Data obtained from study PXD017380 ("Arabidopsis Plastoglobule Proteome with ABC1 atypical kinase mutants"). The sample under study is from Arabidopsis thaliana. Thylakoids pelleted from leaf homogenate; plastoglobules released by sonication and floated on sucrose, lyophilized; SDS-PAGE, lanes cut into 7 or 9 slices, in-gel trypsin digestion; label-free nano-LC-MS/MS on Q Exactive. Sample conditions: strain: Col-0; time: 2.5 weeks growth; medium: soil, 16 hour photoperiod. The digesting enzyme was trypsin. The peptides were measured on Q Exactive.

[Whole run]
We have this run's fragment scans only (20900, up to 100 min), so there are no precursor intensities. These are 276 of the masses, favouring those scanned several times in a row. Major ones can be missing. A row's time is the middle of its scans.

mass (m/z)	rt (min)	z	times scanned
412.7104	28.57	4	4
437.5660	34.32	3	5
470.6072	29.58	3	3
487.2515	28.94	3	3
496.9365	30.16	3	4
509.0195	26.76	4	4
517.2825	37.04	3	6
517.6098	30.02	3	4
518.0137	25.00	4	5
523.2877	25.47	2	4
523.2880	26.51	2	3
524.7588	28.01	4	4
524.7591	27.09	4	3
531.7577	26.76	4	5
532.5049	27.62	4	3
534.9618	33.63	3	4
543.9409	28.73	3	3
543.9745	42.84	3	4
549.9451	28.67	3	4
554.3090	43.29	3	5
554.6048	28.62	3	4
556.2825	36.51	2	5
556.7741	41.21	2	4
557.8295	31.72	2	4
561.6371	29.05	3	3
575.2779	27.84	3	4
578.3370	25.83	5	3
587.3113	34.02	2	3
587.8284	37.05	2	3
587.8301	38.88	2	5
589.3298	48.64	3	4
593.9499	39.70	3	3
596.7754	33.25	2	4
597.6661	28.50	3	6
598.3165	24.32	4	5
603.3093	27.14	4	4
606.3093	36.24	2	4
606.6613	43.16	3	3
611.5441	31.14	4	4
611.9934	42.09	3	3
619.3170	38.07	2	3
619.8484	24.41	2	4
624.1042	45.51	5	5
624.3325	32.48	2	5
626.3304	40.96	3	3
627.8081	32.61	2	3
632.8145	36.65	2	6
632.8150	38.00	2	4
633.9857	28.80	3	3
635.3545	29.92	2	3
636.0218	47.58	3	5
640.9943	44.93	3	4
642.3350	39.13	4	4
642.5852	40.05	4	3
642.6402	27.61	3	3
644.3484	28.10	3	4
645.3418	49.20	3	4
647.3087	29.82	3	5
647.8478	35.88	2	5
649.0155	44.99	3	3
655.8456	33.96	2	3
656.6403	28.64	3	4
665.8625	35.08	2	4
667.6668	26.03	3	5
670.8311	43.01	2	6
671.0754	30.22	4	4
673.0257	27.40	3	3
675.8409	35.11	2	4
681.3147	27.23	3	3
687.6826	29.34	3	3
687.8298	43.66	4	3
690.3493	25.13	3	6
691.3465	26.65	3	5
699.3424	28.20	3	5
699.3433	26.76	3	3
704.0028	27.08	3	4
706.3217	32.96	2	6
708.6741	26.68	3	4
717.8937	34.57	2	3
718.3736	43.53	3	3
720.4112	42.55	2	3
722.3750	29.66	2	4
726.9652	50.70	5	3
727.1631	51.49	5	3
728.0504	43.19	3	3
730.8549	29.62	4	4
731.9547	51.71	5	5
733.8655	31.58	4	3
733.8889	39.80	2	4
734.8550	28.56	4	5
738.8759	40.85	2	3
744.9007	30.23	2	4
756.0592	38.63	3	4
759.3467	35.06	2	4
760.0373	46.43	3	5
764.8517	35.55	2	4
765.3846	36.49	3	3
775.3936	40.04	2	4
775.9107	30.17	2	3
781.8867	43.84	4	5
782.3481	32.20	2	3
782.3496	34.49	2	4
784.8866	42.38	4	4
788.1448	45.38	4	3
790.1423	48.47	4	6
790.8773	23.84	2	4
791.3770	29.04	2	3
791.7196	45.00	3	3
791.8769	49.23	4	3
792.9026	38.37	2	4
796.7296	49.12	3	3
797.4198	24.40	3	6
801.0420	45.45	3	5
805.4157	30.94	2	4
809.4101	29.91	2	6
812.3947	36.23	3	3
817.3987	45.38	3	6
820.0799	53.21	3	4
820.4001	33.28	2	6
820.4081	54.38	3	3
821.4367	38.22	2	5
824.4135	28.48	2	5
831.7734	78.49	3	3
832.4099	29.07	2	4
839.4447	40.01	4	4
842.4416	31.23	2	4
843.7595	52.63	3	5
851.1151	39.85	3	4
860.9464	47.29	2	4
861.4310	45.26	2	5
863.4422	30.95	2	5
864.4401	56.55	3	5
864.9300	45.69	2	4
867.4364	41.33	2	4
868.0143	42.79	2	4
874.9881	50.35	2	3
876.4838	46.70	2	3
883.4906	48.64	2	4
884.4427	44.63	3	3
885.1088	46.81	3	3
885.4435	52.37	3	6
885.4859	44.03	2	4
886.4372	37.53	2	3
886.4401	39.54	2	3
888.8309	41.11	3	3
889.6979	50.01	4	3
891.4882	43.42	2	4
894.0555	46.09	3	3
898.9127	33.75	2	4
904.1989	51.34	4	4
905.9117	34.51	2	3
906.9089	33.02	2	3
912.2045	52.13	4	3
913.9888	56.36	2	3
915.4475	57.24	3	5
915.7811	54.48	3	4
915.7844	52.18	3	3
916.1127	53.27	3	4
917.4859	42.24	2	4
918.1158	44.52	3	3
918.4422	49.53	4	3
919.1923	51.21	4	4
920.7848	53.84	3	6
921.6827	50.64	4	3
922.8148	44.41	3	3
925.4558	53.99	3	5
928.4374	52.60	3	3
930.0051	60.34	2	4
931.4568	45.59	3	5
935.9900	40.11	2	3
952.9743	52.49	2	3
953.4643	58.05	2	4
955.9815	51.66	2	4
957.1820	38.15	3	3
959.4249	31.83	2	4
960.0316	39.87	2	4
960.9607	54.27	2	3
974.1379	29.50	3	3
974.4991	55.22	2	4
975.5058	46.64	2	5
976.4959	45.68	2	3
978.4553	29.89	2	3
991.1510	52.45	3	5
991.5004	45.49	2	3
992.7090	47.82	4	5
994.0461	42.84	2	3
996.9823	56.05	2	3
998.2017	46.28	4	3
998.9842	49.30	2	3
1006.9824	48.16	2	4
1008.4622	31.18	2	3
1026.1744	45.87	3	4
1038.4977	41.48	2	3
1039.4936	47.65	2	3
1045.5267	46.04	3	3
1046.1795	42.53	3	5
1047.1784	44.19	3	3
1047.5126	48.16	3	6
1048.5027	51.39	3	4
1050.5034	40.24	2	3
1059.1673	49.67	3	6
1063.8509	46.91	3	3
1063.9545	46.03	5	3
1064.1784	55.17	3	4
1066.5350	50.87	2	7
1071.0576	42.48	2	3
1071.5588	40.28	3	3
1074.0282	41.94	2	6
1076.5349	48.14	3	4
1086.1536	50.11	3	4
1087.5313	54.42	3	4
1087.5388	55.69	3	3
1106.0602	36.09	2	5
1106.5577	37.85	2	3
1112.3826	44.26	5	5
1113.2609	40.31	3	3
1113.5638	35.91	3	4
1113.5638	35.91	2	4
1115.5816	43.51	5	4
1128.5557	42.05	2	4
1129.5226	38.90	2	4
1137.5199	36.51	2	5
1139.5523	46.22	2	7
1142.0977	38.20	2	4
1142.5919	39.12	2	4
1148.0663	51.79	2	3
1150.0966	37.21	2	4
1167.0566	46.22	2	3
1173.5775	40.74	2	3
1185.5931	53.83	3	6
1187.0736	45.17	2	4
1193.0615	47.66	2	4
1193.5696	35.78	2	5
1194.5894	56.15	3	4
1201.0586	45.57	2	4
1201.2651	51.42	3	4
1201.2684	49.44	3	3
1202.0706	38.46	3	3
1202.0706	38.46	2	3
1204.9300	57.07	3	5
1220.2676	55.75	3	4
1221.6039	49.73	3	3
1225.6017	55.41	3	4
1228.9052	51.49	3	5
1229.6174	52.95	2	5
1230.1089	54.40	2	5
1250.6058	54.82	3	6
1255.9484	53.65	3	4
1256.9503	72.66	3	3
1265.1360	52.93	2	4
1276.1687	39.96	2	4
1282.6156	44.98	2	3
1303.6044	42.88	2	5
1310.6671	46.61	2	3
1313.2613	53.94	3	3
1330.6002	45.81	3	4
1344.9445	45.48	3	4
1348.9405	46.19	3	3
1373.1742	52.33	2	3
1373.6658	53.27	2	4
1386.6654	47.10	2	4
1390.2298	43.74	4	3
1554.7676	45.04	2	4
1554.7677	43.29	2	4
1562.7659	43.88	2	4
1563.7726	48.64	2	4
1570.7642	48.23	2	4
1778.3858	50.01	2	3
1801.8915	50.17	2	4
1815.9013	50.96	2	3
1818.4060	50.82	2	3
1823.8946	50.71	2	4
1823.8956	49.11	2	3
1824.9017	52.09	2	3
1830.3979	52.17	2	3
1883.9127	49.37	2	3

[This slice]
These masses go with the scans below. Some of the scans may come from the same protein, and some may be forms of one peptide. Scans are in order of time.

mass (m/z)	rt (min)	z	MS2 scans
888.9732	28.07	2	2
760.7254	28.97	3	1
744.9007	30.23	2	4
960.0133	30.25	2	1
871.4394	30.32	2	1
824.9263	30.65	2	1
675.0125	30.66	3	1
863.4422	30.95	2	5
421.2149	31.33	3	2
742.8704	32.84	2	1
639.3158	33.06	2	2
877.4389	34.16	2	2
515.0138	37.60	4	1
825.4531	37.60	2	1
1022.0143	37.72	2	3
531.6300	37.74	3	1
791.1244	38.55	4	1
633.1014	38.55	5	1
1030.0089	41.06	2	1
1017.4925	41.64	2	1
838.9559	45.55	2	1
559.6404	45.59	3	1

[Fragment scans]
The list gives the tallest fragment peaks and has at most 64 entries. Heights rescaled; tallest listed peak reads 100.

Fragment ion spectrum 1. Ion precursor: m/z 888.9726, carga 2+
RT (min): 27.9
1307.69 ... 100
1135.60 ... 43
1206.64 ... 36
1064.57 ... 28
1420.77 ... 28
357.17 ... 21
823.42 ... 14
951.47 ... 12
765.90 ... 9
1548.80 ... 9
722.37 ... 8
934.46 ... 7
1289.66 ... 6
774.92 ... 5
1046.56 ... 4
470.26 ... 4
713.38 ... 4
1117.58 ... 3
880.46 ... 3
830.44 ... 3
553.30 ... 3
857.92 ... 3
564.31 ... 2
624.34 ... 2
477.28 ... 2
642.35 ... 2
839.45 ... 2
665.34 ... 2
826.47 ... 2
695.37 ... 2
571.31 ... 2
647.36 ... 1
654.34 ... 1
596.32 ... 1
Plausible peptides:
1. VEQITAALQTGTSSDKK (confidence 0.99)
Protein: Beta carbonic anhydrase 1, chloroplastic (BCA1, P27140)
Matched peaks: b4 at 470.26; b5-18 at 553.30; y5 at 564.31; b5 at 571.31; b6-18 at 624.34; b6 at 642.35; y13^2 at 654.34; y6 at 665.34; b7-18 at 695.37; b7 at 713.38; y7 at 722.37; y15-18^2 at 765.90; y15^2 at 774.92; y8 at 823.42; b8 at 826.47; y16-18^2 at 830.44; y16^2 at 839.45; parent-17^2 at 880.46; y9-17 at 934.46; y9 at 951.47; y10-18 at 1046.56; y10 at 1064.57; y11-18 at 1117.58; y11 at 1135.60; y12 at 1206.64; y13-18 at 1289.66; y13 at 1307.69; y14 at 1420.77; y15 at 1548.80

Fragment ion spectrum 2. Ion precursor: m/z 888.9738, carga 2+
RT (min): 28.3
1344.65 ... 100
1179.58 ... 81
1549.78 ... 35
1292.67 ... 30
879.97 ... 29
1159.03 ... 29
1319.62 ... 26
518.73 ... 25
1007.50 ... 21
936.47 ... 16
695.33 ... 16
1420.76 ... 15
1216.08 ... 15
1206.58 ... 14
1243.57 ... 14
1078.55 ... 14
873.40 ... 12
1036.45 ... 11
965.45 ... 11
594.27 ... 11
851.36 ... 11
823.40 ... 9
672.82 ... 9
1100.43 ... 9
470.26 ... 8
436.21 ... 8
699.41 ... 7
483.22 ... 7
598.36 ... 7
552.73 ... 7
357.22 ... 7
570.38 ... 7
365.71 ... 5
Plausible peptides:
1. KVEQITAALQTGTSSDK (confidence 0.99)
Protein: Beta carbonic anhydrase 1, chloroplastic (BCA1, P27140)
Matched peaks: y4 at 436.21; int(VEQI) at 470.26; y6 at 594.27; b5 at 598.36; y7 at 695.33; b6 at 699.41; parent-18^2 at 879.97; y9 at 936.47; y10 at 1007.50; y11 at 1078.55; y12 at 1179.58; y13 at 1292.67; y15 at 1549.78

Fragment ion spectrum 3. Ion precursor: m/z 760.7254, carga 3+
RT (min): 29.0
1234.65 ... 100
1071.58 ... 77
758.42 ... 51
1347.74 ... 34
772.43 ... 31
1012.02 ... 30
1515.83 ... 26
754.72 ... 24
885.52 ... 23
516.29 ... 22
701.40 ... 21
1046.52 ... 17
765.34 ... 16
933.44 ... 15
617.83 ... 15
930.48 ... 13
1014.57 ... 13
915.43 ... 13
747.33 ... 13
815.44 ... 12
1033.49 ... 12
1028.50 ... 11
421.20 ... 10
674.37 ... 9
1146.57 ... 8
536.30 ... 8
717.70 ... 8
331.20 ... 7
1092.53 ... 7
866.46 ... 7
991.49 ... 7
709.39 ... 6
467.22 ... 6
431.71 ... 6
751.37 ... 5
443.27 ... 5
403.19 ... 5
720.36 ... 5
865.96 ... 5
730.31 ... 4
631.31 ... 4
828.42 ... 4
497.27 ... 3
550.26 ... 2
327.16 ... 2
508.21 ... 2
Plausible peptides:
1. EKYETNPALYGELAK(cam)GQSPK (confidence 0.75)
Protein: Beta carbonic anhydrase 1, chloroplastic (BCA1, P27140) (or a close relative), if the peptide is right
Matched peaks: y3 at 331.20; b7^2 at 431.71; y8^2 at 443.27; b8^2 at 467.22; int(YETN) at 508.21; y5 at 516.29; y10^2 at 536.30; b4 at 550.26; y11^2 at 617.83; y12^2 at 674.37; y6 at 701.40; parent-18^3 at 754.72; y14^2 at 758.42; b6 at 765.34; y7 at 772.43; y15^2 at 815.44; y16^2 at 865.96; y16^2+i at 866.46; y8 at 885.52; b8-18 at 915.43; y17^2 at 930.48; b8 at 933.44; y18^2 at 1012.02; y9 at 1014.57; b9-18 at 1028.50; b9 at 1046.52; y10 at 1071.58; y11 at 1234.65; y12 at 1347.74; y14 at 1515.83

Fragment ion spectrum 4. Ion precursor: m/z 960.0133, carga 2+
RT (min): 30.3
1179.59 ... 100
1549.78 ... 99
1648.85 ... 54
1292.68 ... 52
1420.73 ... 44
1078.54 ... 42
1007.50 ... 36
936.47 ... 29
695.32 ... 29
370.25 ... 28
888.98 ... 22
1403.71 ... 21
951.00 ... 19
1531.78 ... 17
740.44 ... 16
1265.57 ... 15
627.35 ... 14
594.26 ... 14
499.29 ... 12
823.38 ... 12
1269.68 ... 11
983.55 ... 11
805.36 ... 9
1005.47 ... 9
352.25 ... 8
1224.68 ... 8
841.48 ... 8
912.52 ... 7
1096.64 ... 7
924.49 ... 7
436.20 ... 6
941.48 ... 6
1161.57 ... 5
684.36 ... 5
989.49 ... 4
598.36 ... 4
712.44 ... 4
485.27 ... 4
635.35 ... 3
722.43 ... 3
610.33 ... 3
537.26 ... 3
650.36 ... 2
Compared with scan 2, the neutral mass is about 142.08 Da heavier. The peaks in common include scan 2's y4, y7, y9, y10, y11, y12, y13 and y15. Shifted by that mass: scan 2's b5 to 740.44 (b7 here), b6 to 841.48 (b8 here).
Plausible peptides:
1. AAKVEQITAALQTGTSSDK (confidence 0.99)
Protein: Beta carbonic anhydrase 1, chloroplastic (BCA1, P27140)
Matched peaks: b4 at 370.25; y4 at 436.20; int(KVEQ) at 485.27; b5 at 499.29; y5 at 537.26; b6-17 at 610.33; b6 at 627.35; y7 at 695.32; a7 at 712.44; b7-18 at 722.43; b7 at 740.44; y8 at 823.38; b8 at 841.48; y17^2 at 888.98; b9 at 912.52; y18^2 at 924.49; y9 at 936.47; parent-18^2 at 951.00; b10 at 983.55; y10-18 at 989.49; y10 at 1007.50; y11 at 1078.54; b11 at 1096.64; y12-18 at 1161.57; y12 at 1179.59; b12 at 1224.68; y13 at 1292.68; y14-17 at 1403.71; y14 at 1420.73; y15-18 at 1531.78; y15 at 1549.78; y16 at 1648.85

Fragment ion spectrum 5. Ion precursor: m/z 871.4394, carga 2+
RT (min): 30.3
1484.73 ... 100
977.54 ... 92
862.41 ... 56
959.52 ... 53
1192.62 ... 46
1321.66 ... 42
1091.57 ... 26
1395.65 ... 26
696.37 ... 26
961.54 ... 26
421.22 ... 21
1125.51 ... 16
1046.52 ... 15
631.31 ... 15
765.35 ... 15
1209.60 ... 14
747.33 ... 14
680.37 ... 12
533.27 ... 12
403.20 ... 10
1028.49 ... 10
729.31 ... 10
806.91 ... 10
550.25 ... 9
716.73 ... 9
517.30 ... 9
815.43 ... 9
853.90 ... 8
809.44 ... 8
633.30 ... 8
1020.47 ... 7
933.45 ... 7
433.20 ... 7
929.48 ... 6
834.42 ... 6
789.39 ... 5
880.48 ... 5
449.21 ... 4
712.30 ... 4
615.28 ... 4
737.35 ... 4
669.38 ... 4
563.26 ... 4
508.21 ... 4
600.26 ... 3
Plausible peptides: unknown

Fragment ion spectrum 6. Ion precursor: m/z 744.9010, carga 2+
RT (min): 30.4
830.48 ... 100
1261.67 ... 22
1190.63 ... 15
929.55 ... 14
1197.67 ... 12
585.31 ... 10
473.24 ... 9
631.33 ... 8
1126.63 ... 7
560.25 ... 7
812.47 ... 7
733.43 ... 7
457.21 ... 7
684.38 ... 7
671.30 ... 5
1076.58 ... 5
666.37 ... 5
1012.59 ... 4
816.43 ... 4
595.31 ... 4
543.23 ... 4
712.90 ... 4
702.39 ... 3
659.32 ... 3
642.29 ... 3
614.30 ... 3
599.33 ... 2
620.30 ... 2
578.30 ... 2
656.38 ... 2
Plausible peptides:
1. NIANM(ox)VPPFDKVK (confidence 0.99)
Protein: Beta carbonic anhydrase 1, chloroplastic (BCA1, P27140) (or a close relative)
Matched peaks: int(PPFD) at 457.21; b5-17 at 543.23; b5 at 560.25; int(PPFDK) at 585.31; y11-64^2 at 599.33; y11^2 at 631.33; b6-17 at 642.29; b6 at 659.32; int(PPFDKV) at 684.38; parent-64^2 at 712.90; y6 at 733.43; y7-18 at 812.47; y7 at 830.48; y8 at 929.55; y9-64 at 1012.59; y9 at 1076.58; y10-64 at 1126.63; y10 at 1190.63; y11-64 at 1197.67; y11 at 1261.67

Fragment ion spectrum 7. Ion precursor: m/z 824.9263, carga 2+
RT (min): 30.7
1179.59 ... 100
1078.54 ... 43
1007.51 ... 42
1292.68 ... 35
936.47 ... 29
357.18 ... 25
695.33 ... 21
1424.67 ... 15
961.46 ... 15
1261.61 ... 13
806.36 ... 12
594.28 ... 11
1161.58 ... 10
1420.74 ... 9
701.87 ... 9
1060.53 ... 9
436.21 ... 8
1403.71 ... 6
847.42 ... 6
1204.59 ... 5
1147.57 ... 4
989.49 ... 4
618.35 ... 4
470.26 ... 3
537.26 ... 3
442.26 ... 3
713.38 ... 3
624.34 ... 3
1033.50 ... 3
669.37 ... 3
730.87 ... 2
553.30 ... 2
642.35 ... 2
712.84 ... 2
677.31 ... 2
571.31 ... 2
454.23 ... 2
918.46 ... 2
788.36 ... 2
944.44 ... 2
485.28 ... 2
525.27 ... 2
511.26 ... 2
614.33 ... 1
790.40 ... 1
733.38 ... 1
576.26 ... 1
Relative to scan 1, the neutral mass is about 128.09 Da lighter. Recurring here: scan 1's b4, b5, b6 and b7. Shifted by that mass: that scan's y5 to 436.21 (y4 here), y6 to 537.26 (y5 here), y7 to 594.28 (y6 here), y8 to 695.33 (y7 here), y10 to 936.47 (y9 here).
Plausible peptides:
1. VEQITAALQTGTSSDK (confidence 0.99)
Protein: Beta carbonic anhydrase 1, chloroplastic (BCA1, P27140)
Matched peaks: b3 at 357.18; y4 at 436.21; b4 at 470.26; y5 at 537.26; b5-18 at 553.30; b5 at 571.31; y6-18 at 576.26; y6 at 594.28; b6-18 at 624.34; b6 at 642.35; y7-18 at 677.31; y7 at 695.33; y14-18^2 at 701.87; b7 at 713.38; y8-17 at 806.36; y9-18 at 918.46; y9 at 936.47; y10-18 at 989.49; y10 at 1007.51; y11-18 at 1060.53; y11 at 1078.54; y12-18 at 1161.58; y12 at 1179.59; y13 at 1292.68; y14-17 at 1403.71; y14 at 1420.74

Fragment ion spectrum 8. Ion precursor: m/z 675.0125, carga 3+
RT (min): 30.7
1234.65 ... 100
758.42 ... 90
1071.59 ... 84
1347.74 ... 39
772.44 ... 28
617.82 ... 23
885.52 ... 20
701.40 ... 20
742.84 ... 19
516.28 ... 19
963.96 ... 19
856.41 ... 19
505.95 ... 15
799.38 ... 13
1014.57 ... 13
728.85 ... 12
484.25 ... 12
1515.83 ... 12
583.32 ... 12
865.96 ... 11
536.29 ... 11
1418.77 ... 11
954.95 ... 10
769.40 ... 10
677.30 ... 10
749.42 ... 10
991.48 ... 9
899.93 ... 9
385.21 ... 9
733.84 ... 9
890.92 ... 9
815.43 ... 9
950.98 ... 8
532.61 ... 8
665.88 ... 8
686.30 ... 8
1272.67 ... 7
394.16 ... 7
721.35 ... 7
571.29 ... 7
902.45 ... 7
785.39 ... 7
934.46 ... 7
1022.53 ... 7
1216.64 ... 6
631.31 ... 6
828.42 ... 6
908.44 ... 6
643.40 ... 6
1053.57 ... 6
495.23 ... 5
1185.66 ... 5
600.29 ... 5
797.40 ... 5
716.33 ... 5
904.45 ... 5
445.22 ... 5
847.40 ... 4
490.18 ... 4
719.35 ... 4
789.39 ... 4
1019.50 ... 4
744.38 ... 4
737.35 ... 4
Plausible peptides:
1. YETNPALYGELAK(cam)GQSPK (confidence 0.75)
Protein: Beta carbonic anhydrase 1, chloroplastic (BCA1, P27140) (or a close relative), if the peptide is right
Matched peaks: b3 at 394.16; y5 at 516.28; y10^2 at 536.29; y11^2 at 617.82; int(PALYGE) at 631.31; y6 at 701.40; y14-18^2 at 749.42; y14^2 at 758.42; y7 at 772.44; b7 at 789.39; y15^2 at 815.43; y16^2 at 865.96; y8 at 885.52; y9 at 1014.57; y10-18 at 1053.57; y10 at 1071.59; y11-18 at 1216.64; y11 at 1234.65; y12 at 1347.74; y13 at 1418.77; y14 at 1515.83

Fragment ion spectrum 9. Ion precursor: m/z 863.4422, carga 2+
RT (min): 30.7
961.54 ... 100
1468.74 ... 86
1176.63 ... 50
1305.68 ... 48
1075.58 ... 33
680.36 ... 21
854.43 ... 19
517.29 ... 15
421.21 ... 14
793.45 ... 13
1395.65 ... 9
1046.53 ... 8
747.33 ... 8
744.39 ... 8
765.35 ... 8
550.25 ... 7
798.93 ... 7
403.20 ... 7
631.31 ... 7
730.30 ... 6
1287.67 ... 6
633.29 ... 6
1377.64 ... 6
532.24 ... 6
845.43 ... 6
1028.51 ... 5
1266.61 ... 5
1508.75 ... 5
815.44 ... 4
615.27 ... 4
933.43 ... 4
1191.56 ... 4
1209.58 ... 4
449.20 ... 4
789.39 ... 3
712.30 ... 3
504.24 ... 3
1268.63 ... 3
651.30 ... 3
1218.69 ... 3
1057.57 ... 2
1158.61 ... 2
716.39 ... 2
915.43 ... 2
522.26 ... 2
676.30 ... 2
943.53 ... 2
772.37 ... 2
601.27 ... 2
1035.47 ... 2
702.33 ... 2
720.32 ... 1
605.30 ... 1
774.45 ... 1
Plausible peptides:
1. EKYETNPALYGELAK (confidence 0.99)
Protein: Beta carbonic anhydrase 1, chloroplastic (BCA1, P27140) (or a close relative)
Matched peaks: b3-18 at 403.20; b3 at 421.21; b4-18 at 532.24; b4 at 550.25; b10^2 at 605.30; int(PALYGE) at 631.31; b5-18 at 633.29; b5 at 651.30; y6 at 680.36; b6-18 at 747.33; b6 at 765.35; y7 at 793.45; y14^2 at 798.93; parent-18^2 at 854.43; b8-18 at 915.43; b8 at 933.43; y9-18 at 943.53; y9 at 961.54; b9-18 at 1028.51; b9 at 1046.53; y10-18 at 1057.57; y10 at 1075.58; y11-18 at 1158.61; y11 at 1176.63; b10-18 at 1191.56; b10 at 1209.58; b11 at 1266.61; y12-18 at 1287.67; y12 at 1305.68; b12-18 at 1377.64; b12 at 1395.65; y13 at 1468.74; b13 at 1508.75

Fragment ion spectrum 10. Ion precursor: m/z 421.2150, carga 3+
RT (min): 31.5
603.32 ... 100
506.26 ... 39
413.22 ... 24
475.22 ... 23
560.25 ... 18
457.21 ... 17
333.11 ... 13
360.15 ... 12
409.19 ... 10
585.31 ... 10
Against scan 6, the neutral mass is about 227.16 Da lighter. The peaks in common include scan 6's b5. Moved by the same mass: scan 6's y6 to 506.26 (y4 here), y7 to 603.32 (y5 here).
Plausible peptides:
1. NIANM(ox)VPPFDK (confidence 0.90)
Protein: Beta carbonic anhydrase 1, chloroplastic (BCA1, P27140) (or a close relative)
Matched peaks: b4 at 413.22; int(PPFD) at 457.21; y4 at 506.26; b5 at 560.25; y5-18 at 585.31; y5 at 603.32

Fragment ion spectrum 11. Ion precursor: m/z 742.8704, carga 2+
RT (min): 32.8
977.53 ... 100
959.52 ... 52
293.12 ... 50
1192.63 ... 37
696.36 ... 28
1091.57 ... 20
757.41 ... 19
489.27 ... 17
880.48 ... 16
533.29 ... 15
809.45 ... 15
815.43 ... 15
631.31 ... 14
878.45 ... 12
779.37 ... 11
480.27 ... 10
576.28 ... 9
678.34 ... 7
Plausible peptides: no confident match

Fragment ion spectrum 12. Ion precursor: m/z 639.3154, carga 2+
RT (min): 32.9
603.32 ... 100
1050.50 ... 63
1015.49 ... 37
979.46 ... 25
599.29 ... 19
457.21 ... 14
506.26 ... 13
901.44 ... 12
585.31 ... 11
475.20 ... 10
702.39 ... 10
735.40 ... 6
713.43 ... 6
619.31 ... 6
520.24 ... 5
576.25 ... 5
Compared with scan 10, this peptide measures about 15.99 Da heavier. The peaks in common include scan 10's y4 and y5. Moved by the same mass: scan 10's b5 to 576.25.
Plausible peptides:
1. NIANM(diox)VPPFDK (confidence 0.90)
Protein: Beta carbonic anhydrase 1, chloroplastic (BCA1, P27140) (or a close relative)
Matched peaks: int(PPFD) at 457.21; y4 at 506.26; b5 at 576.25; y5-18 at 585.31; y5 at 603.32; y6 at 702.39; y8 at 979.46; y9 at 1050.50

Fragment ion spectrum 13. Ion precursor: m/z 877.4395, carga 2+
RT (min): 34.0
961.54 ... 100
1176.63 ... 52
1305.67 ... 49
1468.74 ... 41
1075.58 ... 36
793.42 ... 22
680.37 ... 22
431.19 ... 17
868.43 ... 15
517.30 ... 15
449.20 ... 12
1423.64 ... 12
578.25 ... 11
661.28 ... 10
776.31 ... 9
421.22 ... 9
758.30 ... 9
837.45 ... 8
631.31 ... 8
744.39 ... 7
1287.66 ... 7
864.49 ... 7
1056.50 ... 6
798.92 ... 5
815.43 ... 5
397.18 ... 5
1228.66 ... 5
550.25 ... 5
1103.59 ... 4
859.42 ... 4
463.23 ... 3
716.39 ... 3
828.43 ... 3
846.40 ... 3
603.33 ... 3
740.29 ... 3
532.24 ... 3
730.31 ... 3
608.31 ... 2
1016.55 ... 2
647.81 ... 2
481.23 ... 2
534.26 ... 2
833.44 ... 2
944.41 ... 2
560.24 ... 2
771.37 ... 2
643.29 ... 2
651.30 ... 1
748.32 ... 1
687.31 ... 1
Against scan 9, the neutral mass is about 27.99 Da heavier. The peaks in common include scan 9's y6, y9, y10, y11, y12 and y13. Shifted by that mass: that scan's b3 to 449.20, b4 to 578.25, b12 to 1423.64.
Plausible peptides:
1. EK(fo)YETNPALYGELAK (confidence 0.55)
2. (fo)-EKYETNPALYGELAK (confidence 0.35)
Protein: Beta carbonic anhydrase 1, chloroplastic (BCA1, P27140) (or a close relative)
Matched peaks (first sequence): b3-18 at 431.19; b3 at 449.20; y5 at 517.30; a4 at 550.25; b4-18 at 560.24; b4 at 578.25; int(PALYGE) at 631.31; b11^2 at 647.81; b5-18 at 661.28; y6 at 680.37; b6-17 at 776.31; y8 at 864.49; parent-18^2 at 868.43; b8-17 at 944.41; y9 at 961.54; b9-18 at 1056.50; y10 at 1075.58; y11 at 1176.63; y12-18 at 1287.66; y12 at 1305.67; b12 at 1423.64; y13 at 1468.74

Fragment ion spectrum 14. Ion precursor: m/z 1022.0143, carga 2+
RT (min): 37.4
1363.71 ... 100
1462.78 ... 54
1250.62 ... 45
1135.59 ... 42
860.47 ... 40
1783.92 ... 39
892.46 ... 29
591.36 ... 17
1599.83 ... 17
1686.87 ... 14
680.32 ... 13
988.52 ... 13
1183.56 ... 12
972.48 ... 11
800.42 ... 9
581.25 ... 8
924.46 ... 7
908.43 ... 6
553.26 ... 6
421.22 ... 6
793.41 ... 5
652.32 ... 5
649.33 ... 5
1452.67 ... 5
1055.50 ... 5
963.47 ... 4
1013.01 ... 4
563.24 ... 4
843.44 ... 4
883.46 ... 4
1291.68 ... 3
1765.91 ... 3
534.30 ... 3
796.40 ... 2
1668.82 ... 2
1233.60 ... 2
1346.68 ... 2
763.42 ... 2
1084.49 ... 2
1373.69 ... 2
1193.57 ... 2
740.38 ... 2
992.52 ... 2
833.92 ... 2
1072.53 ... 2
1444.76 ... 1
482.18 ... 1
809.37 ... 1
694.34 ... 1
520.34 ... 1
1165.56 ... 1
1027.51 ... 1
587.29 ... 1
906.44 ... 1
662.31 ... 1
Plausible peptides:
1. VC(cam)PSHVLDFQPGDAFVVR (confidence 0.99)
Protein: Beta carbonic anhydrase 1, chloroplastic (BCA1, P27140)
Matched peaks: int(PSHV) at 421.22; int(C(cam)PSH) at 482.18; a5 at 553.26; b5-18 at 563.24; b5 at 581.25; int(PGDAFV) at 587.29; y5 at 591.36; int(PSHVLD) at 649.33; a6 at 652.32; b6-18 at 662.31; b6 at 680.32; y7 at 763.42; b7 at 793.41; y14^2 at 800.42; y8-17 at 843.44; y8 at 860.47; y16-18^2 at 883.46; y16^2 at 892.46; b8 at 908.43; y17-18^2 at 963.47; y17^2 at 972.48; y9 at 988.52; parent-18^2 at 1013.01; a9 at 1027.51; b9 at 1055.50; y10 at 1135.59; b10-18 at 1165.56; b10 at 1183.56; y11-17 at 1233.60; y11 at 1250.62; y12-17 at 1346.68; y12 at 1363.71; y13-18 at 1444.76; b13 at 1452.67; y13 at 1462.78; y14 at 1599.83; y15 at 1686.87; y16-18 at 1765.91; y16 at 1783.92

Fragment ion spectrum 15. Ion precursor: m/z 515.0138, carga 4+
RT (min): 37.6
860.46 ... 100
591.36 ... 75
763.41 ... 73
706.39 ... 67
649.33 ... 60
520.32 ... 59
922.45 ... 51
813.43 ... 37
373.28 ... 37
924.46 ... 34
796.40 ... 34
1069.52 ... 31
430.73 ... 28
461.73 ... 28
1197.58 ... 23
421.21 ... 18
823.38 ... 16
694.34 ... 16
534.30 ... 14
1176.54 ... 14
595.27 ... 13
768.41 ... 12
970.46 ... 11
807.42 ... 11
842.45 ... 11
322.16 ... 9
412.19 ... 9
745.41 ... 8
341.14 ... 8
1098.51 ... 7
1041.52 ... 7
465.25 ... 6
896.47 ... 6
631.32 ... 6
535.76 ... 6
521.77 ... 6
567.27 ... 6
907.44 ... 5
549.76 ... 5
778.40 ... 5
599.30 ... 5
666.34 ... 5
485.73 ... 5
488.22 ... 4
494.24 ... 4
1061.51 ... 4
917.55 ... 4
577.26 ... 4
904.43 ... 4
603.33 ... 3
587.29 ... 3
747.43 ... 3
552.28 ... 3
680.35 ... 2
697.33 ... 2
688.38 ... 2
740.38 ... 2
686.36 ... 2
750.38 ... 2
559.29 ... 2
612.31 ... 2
Compared with scan 14, this peptide measures about 14.01 Da heavier. Shared peaks include scan 14's y5, y7 and y8. Moved by the same mass: scan 14's b5 to 595.27, b6 to 694.34, b7 to 807.42, b8 to 922.45, b9 to 1069.52.
Plausible peptides:
1. VC(pam)PSHVLDFQPGDAFVVR (confidence 0.70)
Protein: Beta carbonic anhydrase 1, chloroplastic (BCA1, P27140), if the peptide is right
Matched peaks: y8^2 at 430.73; b8^2 at 461.73; int(HVLD) at 465.25; y4 at 520.32; int(PSHVL) at 534.30; y10-18^2 at 559.29; a5 at 567.27; b5-18 at 577.26; int(PGDAFV) at 587.29; y5 at 591.36; b5 at 595.27; b10^2 at 599.30; int(PSHVLD) at 649.33; a6 at 666.34; y6-18 at 688.38; b6 at 694.34; y6 at 706.39; y7-18 at 745.41; y7 at 763.41; b7 at 807.42; y8-18 at 842.45; y8 at 860.46; b8-18 at 904.43; b8 at 922.45; a9 at 1041.52; b9 at 1069.52; b10 at 1197.58

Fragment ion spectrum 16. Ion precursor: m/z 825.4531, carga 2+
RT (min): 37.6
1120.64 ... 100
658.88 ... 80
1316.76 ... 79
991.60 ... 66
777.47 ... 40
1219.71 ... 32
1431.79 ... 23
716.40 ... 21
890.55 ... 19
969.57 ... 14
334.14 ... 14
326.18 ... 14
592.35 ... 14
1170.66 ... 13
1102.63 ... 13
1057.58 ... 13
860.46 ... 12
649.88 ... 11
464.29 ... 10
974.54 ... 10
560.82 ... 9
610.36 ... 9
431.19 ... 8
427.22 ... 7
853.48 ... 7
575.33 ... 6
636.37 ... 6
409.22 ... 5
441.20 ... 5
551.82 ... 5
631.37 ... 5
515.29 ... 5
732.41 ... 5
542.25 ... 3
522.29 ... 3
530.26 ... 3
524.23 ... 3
Plausible peptides:
1. AFDPVETIK(cam)QGFIK (confidence 0.90)
Protein: Beta carbonic anhydrase 1, chloroplastic (BCA1, P27140)
Matched peaks: b3 at 334.14; int(PVET) at 427.22; b4 at 431.19; int(DPVE) at 441.20; y4 at 464.29; b5 at 530.26; y9-18^2 at 551.82; y9^2 at 560.82; y5-17 at 575.33; y5 at 592.35; y10^2 at 610.36; y11-18^2 at 649.88; y11^2 at 658.88; y12^2 at 716.40; y6 at 777.47; y7 at 890.55; y8 at 991.60; y9-18 at 1102.63; y9 at 1120.64; y10 at 1219.71; y11 at 1316.76; y12 at 1431.79

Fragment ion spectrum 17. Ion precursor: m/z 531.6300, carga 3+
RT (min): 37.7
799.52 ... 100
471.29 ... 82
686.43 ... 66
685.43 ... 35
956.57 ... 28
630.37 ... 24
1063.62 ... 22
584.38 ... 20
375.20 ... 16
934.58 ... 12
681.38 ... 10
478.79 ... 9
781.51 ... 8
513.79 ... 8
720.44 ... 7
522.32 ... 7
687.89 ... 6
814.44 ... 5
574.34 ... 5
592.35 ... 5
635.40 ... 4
Compared with scan 16, the neutral mass is about 57.02 Da lighter. The peaks in common include scan 16's y5. Shifted by that mass, divided by the ion's charge: that scan's y6 to 720.44, y8 to 934.58, y9 to 1063.62, y11^2 to 630.37, y12^2 to 687.89.
Plausible peptides:
1. AFDPVETIKQGFIK (confidence 0.90)
Protein: Beta carbonic anhydrase 1, chloroplastic (BCA1, P27140)
Matched peaks: y5 at 592.35; y11^2 at 630.37; y12^2 at 687.89; y6 at 720.44; y8 at 934.58; y9 at 1063.62

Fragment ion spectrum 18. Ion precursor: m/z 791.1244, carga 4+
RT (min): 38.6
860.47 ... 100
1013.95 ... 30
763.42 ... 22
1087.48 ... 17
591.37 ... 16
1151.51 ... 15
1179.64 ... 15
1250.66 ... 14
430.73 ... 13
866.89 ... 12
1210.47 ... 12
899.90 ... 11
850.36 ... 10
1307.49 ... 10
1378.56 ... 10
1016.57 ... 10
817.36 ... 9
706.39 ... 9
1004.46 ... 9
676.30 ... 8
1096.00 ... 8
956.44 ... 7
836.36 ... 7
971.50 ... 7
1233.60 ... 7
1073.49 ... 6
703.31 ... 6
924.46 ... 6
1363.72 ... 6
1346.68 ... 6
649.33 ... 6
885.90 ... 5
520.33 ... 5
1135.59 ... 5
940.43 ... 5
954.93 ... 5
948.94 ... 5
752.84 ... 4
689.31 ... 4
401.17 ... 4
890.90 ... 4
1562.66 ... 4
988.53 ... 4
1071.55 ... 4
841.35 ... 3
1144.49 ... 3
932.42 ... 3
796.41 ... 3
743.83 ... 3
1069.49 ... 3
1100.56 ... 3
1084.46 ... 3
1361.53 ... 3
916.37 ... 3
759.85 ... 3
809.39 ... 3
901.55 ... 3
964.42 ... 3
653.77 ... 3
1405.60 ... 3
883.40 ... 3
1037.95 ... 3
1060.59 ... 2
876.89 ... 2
Against scan 14, this peptide measures about 1118.45 Da heavier. Recurring here: that scan's y5, y7, y8, y9, y10 and y12.
Plausible peptides:
1. YM(ox)VFACSDSRVCPSHVLDFQPGDAFVVR (confidence 0.90)
Protein: Beta carbonic anhydrase 1, chloroplastic (BCA1, P27140)
Matched peaks: y8^2 at 430.73; y4 at 520.33; y5 at 591.37; int(PSHVLD) at 649.33; b18^3 at 676.30; y6 at 706.39; y7 at 763.42; b15-18^2 at 841.35; b15^2 at 850.36; y8 at 860.47; b16-18^2 at 890.90; b16^2 at 899.90; b17^2 at 956.44; y9-17 at 971.50; y9 at 988.53; b18^2 at 1013.95; y19^2 at 1071.55; b19^2 at 1087.48; y10 at 1135.59; b20^2 at 1151.51; y11-17 at 1233.60; y12-17 at 1346.68; b12-17 at 1361.53; y12 at 1363.72; b12 at 1378.56; b14 at 1562.66

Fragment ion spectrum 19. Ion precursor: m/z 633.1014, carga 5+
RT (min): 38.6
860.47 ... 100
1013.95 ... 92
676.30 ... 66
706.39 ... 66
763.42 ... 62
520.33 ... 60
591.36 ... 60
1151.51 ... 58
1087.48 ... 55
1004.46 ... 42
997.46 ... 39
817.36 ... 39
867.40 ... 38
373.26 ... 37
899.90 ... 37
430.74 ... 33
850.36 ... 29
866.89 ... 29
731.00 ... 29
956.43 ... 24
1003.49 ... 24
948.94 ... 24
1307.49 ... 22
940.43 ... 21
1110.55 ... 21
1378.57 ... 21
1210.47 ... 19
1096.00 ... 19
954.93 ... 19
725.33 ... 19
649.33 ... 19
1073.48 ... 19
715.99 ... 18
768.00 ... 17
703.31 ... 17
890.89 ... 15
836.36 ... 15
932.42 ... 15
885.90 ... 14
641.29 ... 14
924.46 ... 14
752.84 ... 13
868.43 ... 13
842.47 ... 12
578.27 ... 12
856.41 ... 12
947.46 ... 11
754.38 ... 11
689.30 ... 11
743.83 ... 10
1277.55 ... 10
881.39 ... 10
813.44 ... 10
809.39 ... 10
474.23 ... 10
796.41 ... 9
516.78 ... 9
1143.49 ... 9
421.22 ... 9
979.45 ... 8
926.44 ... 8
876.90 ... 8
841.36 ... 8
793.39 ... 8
The same neutral mass as scan 18, at another charge and at about the same time. The peaks in common include scan 18's b19^2, b20^2, y4, y5, y6, y7, y8 and y8^2.
Plausible peptides:
1. YM(ox)VFACSDSRVCPSHVLDFQPGDAFVVR (confidence 0.80)
Protein: Beta carbonic anhydrase 1, chloroplastic (BCA1, P27140), if the peptide is right
Matched peaks: y3 at 373.26; int(PSHV) at 421.22; y8^2 at 430.74; y4 at 520.33; y5 at 591.36; int(PSHVLD) at 649.33; b18^3 at 676.30; y6 at 706.39; b19^3 at 725.33; y7 at 763.42; b20^3 at 768.00; b15-18^2 at 841.36; y8-18 at 842.47; b15^2 at 850.36; y8 at 860.47; b24^3 at 881.39; b16-18^2 at 890.89; b16^2 at 899.90; b17^2 at 956.43; b18^2 at 1013.95; b19^2 at 1087.48; b20^2 at 1151.51; b23-17^2 at 1277.55; b12 at 1378.57

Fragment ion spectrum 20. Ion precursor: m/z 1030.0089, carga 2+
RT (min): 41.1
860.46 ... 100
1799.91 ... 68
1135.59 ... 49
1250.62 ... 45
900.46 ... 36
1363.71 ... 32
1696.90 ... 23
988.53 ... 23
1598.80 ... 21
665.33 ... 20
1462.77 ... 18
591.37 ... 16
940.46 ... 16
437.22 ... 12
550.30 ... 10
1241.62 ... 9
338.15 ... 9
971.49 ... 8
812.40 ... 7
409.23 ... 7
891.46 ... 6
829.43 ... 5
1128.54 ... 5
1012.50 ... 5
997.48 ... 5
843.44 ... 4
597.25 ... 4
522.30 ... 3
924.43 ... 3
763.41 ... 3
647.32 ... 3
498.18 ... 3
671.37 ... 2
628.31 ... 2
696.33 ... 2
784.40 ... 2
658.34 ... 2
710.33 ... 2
Plausible peptides:
1. VC(cam)PSH(ox)VLDFQPGDAFVVR (confidence 0.45)
2. VC(cam)P(ox)SHVLDFQPGDAFVVR (confidence 0.30)
Protein: Beta carbonic anhydrase 1, chloroplastic (BCA1, P27140), if the peptide is right
Matched peaks (first sequence): int(PSH(ox)) at 338.15; int(PSH(ox)V) at 437.22; int(C(cam)PSH(ox)) at 498.18; int(PSH(ox)VL) at 550.30; y5 at 591.37; b5 at 597.25; int(PSH(ox)VLD) at 665.33; y7 at 763.41; y8-17 at 843.44; y8 at 860.46; y16-18^2 at 891.46; y16^2 at 900.46; b8 at 924.43; y9-17 at 971.49; y9 at 988.53; y10 at 1135.59; y11 at 1250.62; y12 at 1363.71; y13 at 1462.77; y14-17 at 1598.80; y16 at 1799.91

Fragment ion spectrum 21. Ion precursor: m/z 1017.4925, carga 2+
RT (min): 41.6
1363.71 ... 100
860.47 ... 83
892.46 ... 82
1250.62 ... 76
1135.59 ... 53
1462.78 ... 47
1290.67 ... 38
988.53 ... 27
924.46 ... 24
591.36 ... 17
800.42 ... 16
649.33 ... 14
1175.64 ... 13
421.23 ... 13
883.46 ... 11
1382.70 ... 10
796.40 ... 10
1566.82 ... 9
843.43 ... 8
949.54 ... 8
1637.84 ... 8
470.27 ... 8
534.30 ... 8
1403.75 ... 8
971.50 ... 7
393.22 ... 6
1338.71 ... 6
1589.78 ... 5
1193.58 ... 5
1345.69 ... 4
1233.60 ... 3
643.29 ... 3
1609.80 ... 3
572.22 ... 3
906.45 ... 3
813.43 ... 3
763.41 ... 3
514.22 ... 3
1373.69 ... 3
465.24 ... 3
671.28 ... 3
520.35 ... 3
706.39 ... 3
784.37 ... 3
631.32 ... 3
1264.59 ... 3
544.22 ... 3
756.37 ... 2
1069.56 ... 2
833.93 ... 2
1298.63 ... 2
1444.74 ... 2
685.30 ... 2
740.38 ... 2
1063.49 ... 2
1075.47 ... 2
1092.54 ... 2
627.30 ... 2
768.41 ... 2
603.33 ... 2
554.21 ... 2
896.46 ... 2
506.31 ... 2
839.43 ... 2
Against scan 14, the neutral mass is about 9.04 Da lighter. Shared peaks include that scan's y8, y9, y10, y11, y12, y13, y14^2 and y16^2. Shifted by that mass: scan 14's b5 to 572.22, b6 to 671.28, b7 to 784.37.
Plausible peptides:
1. VC(triox)PSHVLDFQPGDAFVVR (confidence 0.90)
Protein: Beta carbonic anhydrase 1, chloroplastic (BCA1, P27140)
Matched peaks: int(PSHVL) at 534.30; a5 at 544.22; b5-18 at 554.21; b5 at 572.22; y5 at 591.36; a6 at 643.29; int(PSHVLD) at 649.33; b6 at 671.28; y6 at 706.39; a7 at 756.37; y7 at 763.41; b7 at 784.37; y14^2 at 800.42; y8-17 at 843.43; y8 at 860.47; y16-18^2 at 883.46; y16^2 at 892.46; y9-17 at 971.50; y9 at 988.53; y10 at 1135.59; y11-17 at 1233.60; y11 at 1250.62; y12-18 at 1345.69; y12 at 1363.71; y13 at 1462.78

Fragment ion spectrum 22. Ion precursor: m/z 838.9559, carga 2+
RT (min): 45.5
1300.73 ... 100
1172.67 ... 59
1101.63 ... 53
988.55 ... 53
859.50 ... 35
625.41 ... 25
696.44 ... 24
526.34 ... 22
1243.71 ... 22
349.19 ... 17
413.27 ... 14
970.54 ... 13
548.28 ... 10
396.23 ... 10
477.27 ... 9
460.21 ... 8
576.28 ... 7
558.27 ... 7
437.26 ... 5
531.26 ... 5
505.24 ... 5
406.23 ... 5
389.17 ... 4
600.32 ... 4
Plausible peptides:
1. YGGVGAAIEYAVLH(ox)LK (confidence 0.70)
Protein: Beta carbonic anhydrase 1, chloroplastic (BCA1, P27140), if the peptide is right
Matched peaks: b6 at 505.24; y4 at 526.34; a7 at 548.28; b7-18 at 558.27; b7 at 576.28; y5 at 625.41; y6 at 696.44; y7 at 859.50; y8-18 at 970.54; y8 at 988.55; y9 at 1101.63; y10 at 1172.67; y11 at 1243.71; y12 at 1300.73

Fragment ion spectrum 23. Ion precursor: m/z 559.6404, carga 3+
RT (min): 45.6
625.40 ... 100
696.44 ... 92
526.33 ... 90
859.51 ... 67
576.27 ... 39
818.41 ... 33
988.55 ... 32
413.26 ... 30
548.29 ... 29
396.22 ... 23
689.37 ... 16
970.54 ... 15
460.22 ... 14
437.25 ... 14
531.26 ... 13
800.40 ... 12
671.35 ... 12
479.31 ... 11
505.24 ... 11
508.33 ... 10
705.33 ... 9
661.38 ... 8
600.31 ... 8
Plausible peptides: unassigned

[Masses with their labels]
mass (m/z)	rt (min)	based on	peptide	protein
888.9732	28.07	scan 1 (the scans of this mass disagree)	VEQITAALQTGTSSDKK	BCA1
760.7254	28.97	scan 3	EKYETNPALYGELAK(cam)GQSPK (uncertain)	BCA1 (or a close relative), if the peptide is right
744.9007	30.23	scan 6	NIANM(ox)VPPFDKVK	BCA1 (or a close relative)
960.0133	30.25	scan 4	AAKVEQITAALQTGTSSDK	BCA1
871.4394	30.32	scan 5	unlabelled	-
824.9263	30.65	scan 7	VEQITAALQTGTSSDK	BCA1
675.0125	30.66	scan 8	YETNPALYGELAK(cam)GQSPK (uncertain)	BCA1 (or a close relative), if the peptide is right
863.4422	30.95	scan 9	EKYETNPALYGELAK	BCA1 (or a close relative)
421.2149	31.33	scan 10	NIANM(ox)VPPFDK	BCA1 (or a close relative)
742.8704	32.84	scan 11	unlabelled	-
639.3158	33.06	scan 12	NIANM(diox)VPPFDK	BCA1 (or a close relative)
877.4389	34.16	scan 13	EK(fo)YETNPALYGELAK (site uncertain)	BCA1 (or a close relative)
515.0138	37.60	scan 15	VC(pam)PSHVLDFQPGDAFVVR (uncertain)	BCA1, if the peptide is right
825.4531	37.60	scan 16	AFDPVETIK(cam)QGFIK	BCA1
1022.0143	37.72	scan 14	VC(cam)PSHVLDFQPGDAFVVR	BCA1
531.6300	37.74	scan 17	AFDPVETIKQGFIK	BCA1
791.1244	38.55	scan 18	YM(ox)VFACSDSRVCPSHVLDFQPGDAFVVR	BCA1
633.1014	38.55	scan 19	YM(ox)VFACSDSRVCPSHVLDFQPGDAFVVR (uncertain)	BCA1, if the peptide is right
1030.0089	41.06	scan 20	VC(cam)PSH(ox)VLDFQPGDAFVVR (only a guess)	BCA1, if the peptide is right
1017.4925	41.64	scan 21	VC(triox)PSHVLDFQPGDAFVVR	BCA1
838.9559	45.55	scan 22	YGGVGAAIEYAVLH(ox)LK (uncertain)	BCA1, if the peptide is right
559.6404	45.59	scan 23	unlabelled	-

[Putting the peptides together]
- Scans 1, 2, 4, 6, 7, 9, 10, 12, 13, 14, 16, 17, 18 and 21: 10 peptides of Beta carbonic anhydrase 1, chloroplastic (BCA1, P27140). These scans cover residues 105-138, 142-156 and 162-202 of its 347 residues. 3 of the peptides could also come from a close relative. Scans 3, 8, 15, 19, 20 and 22 may belong here too.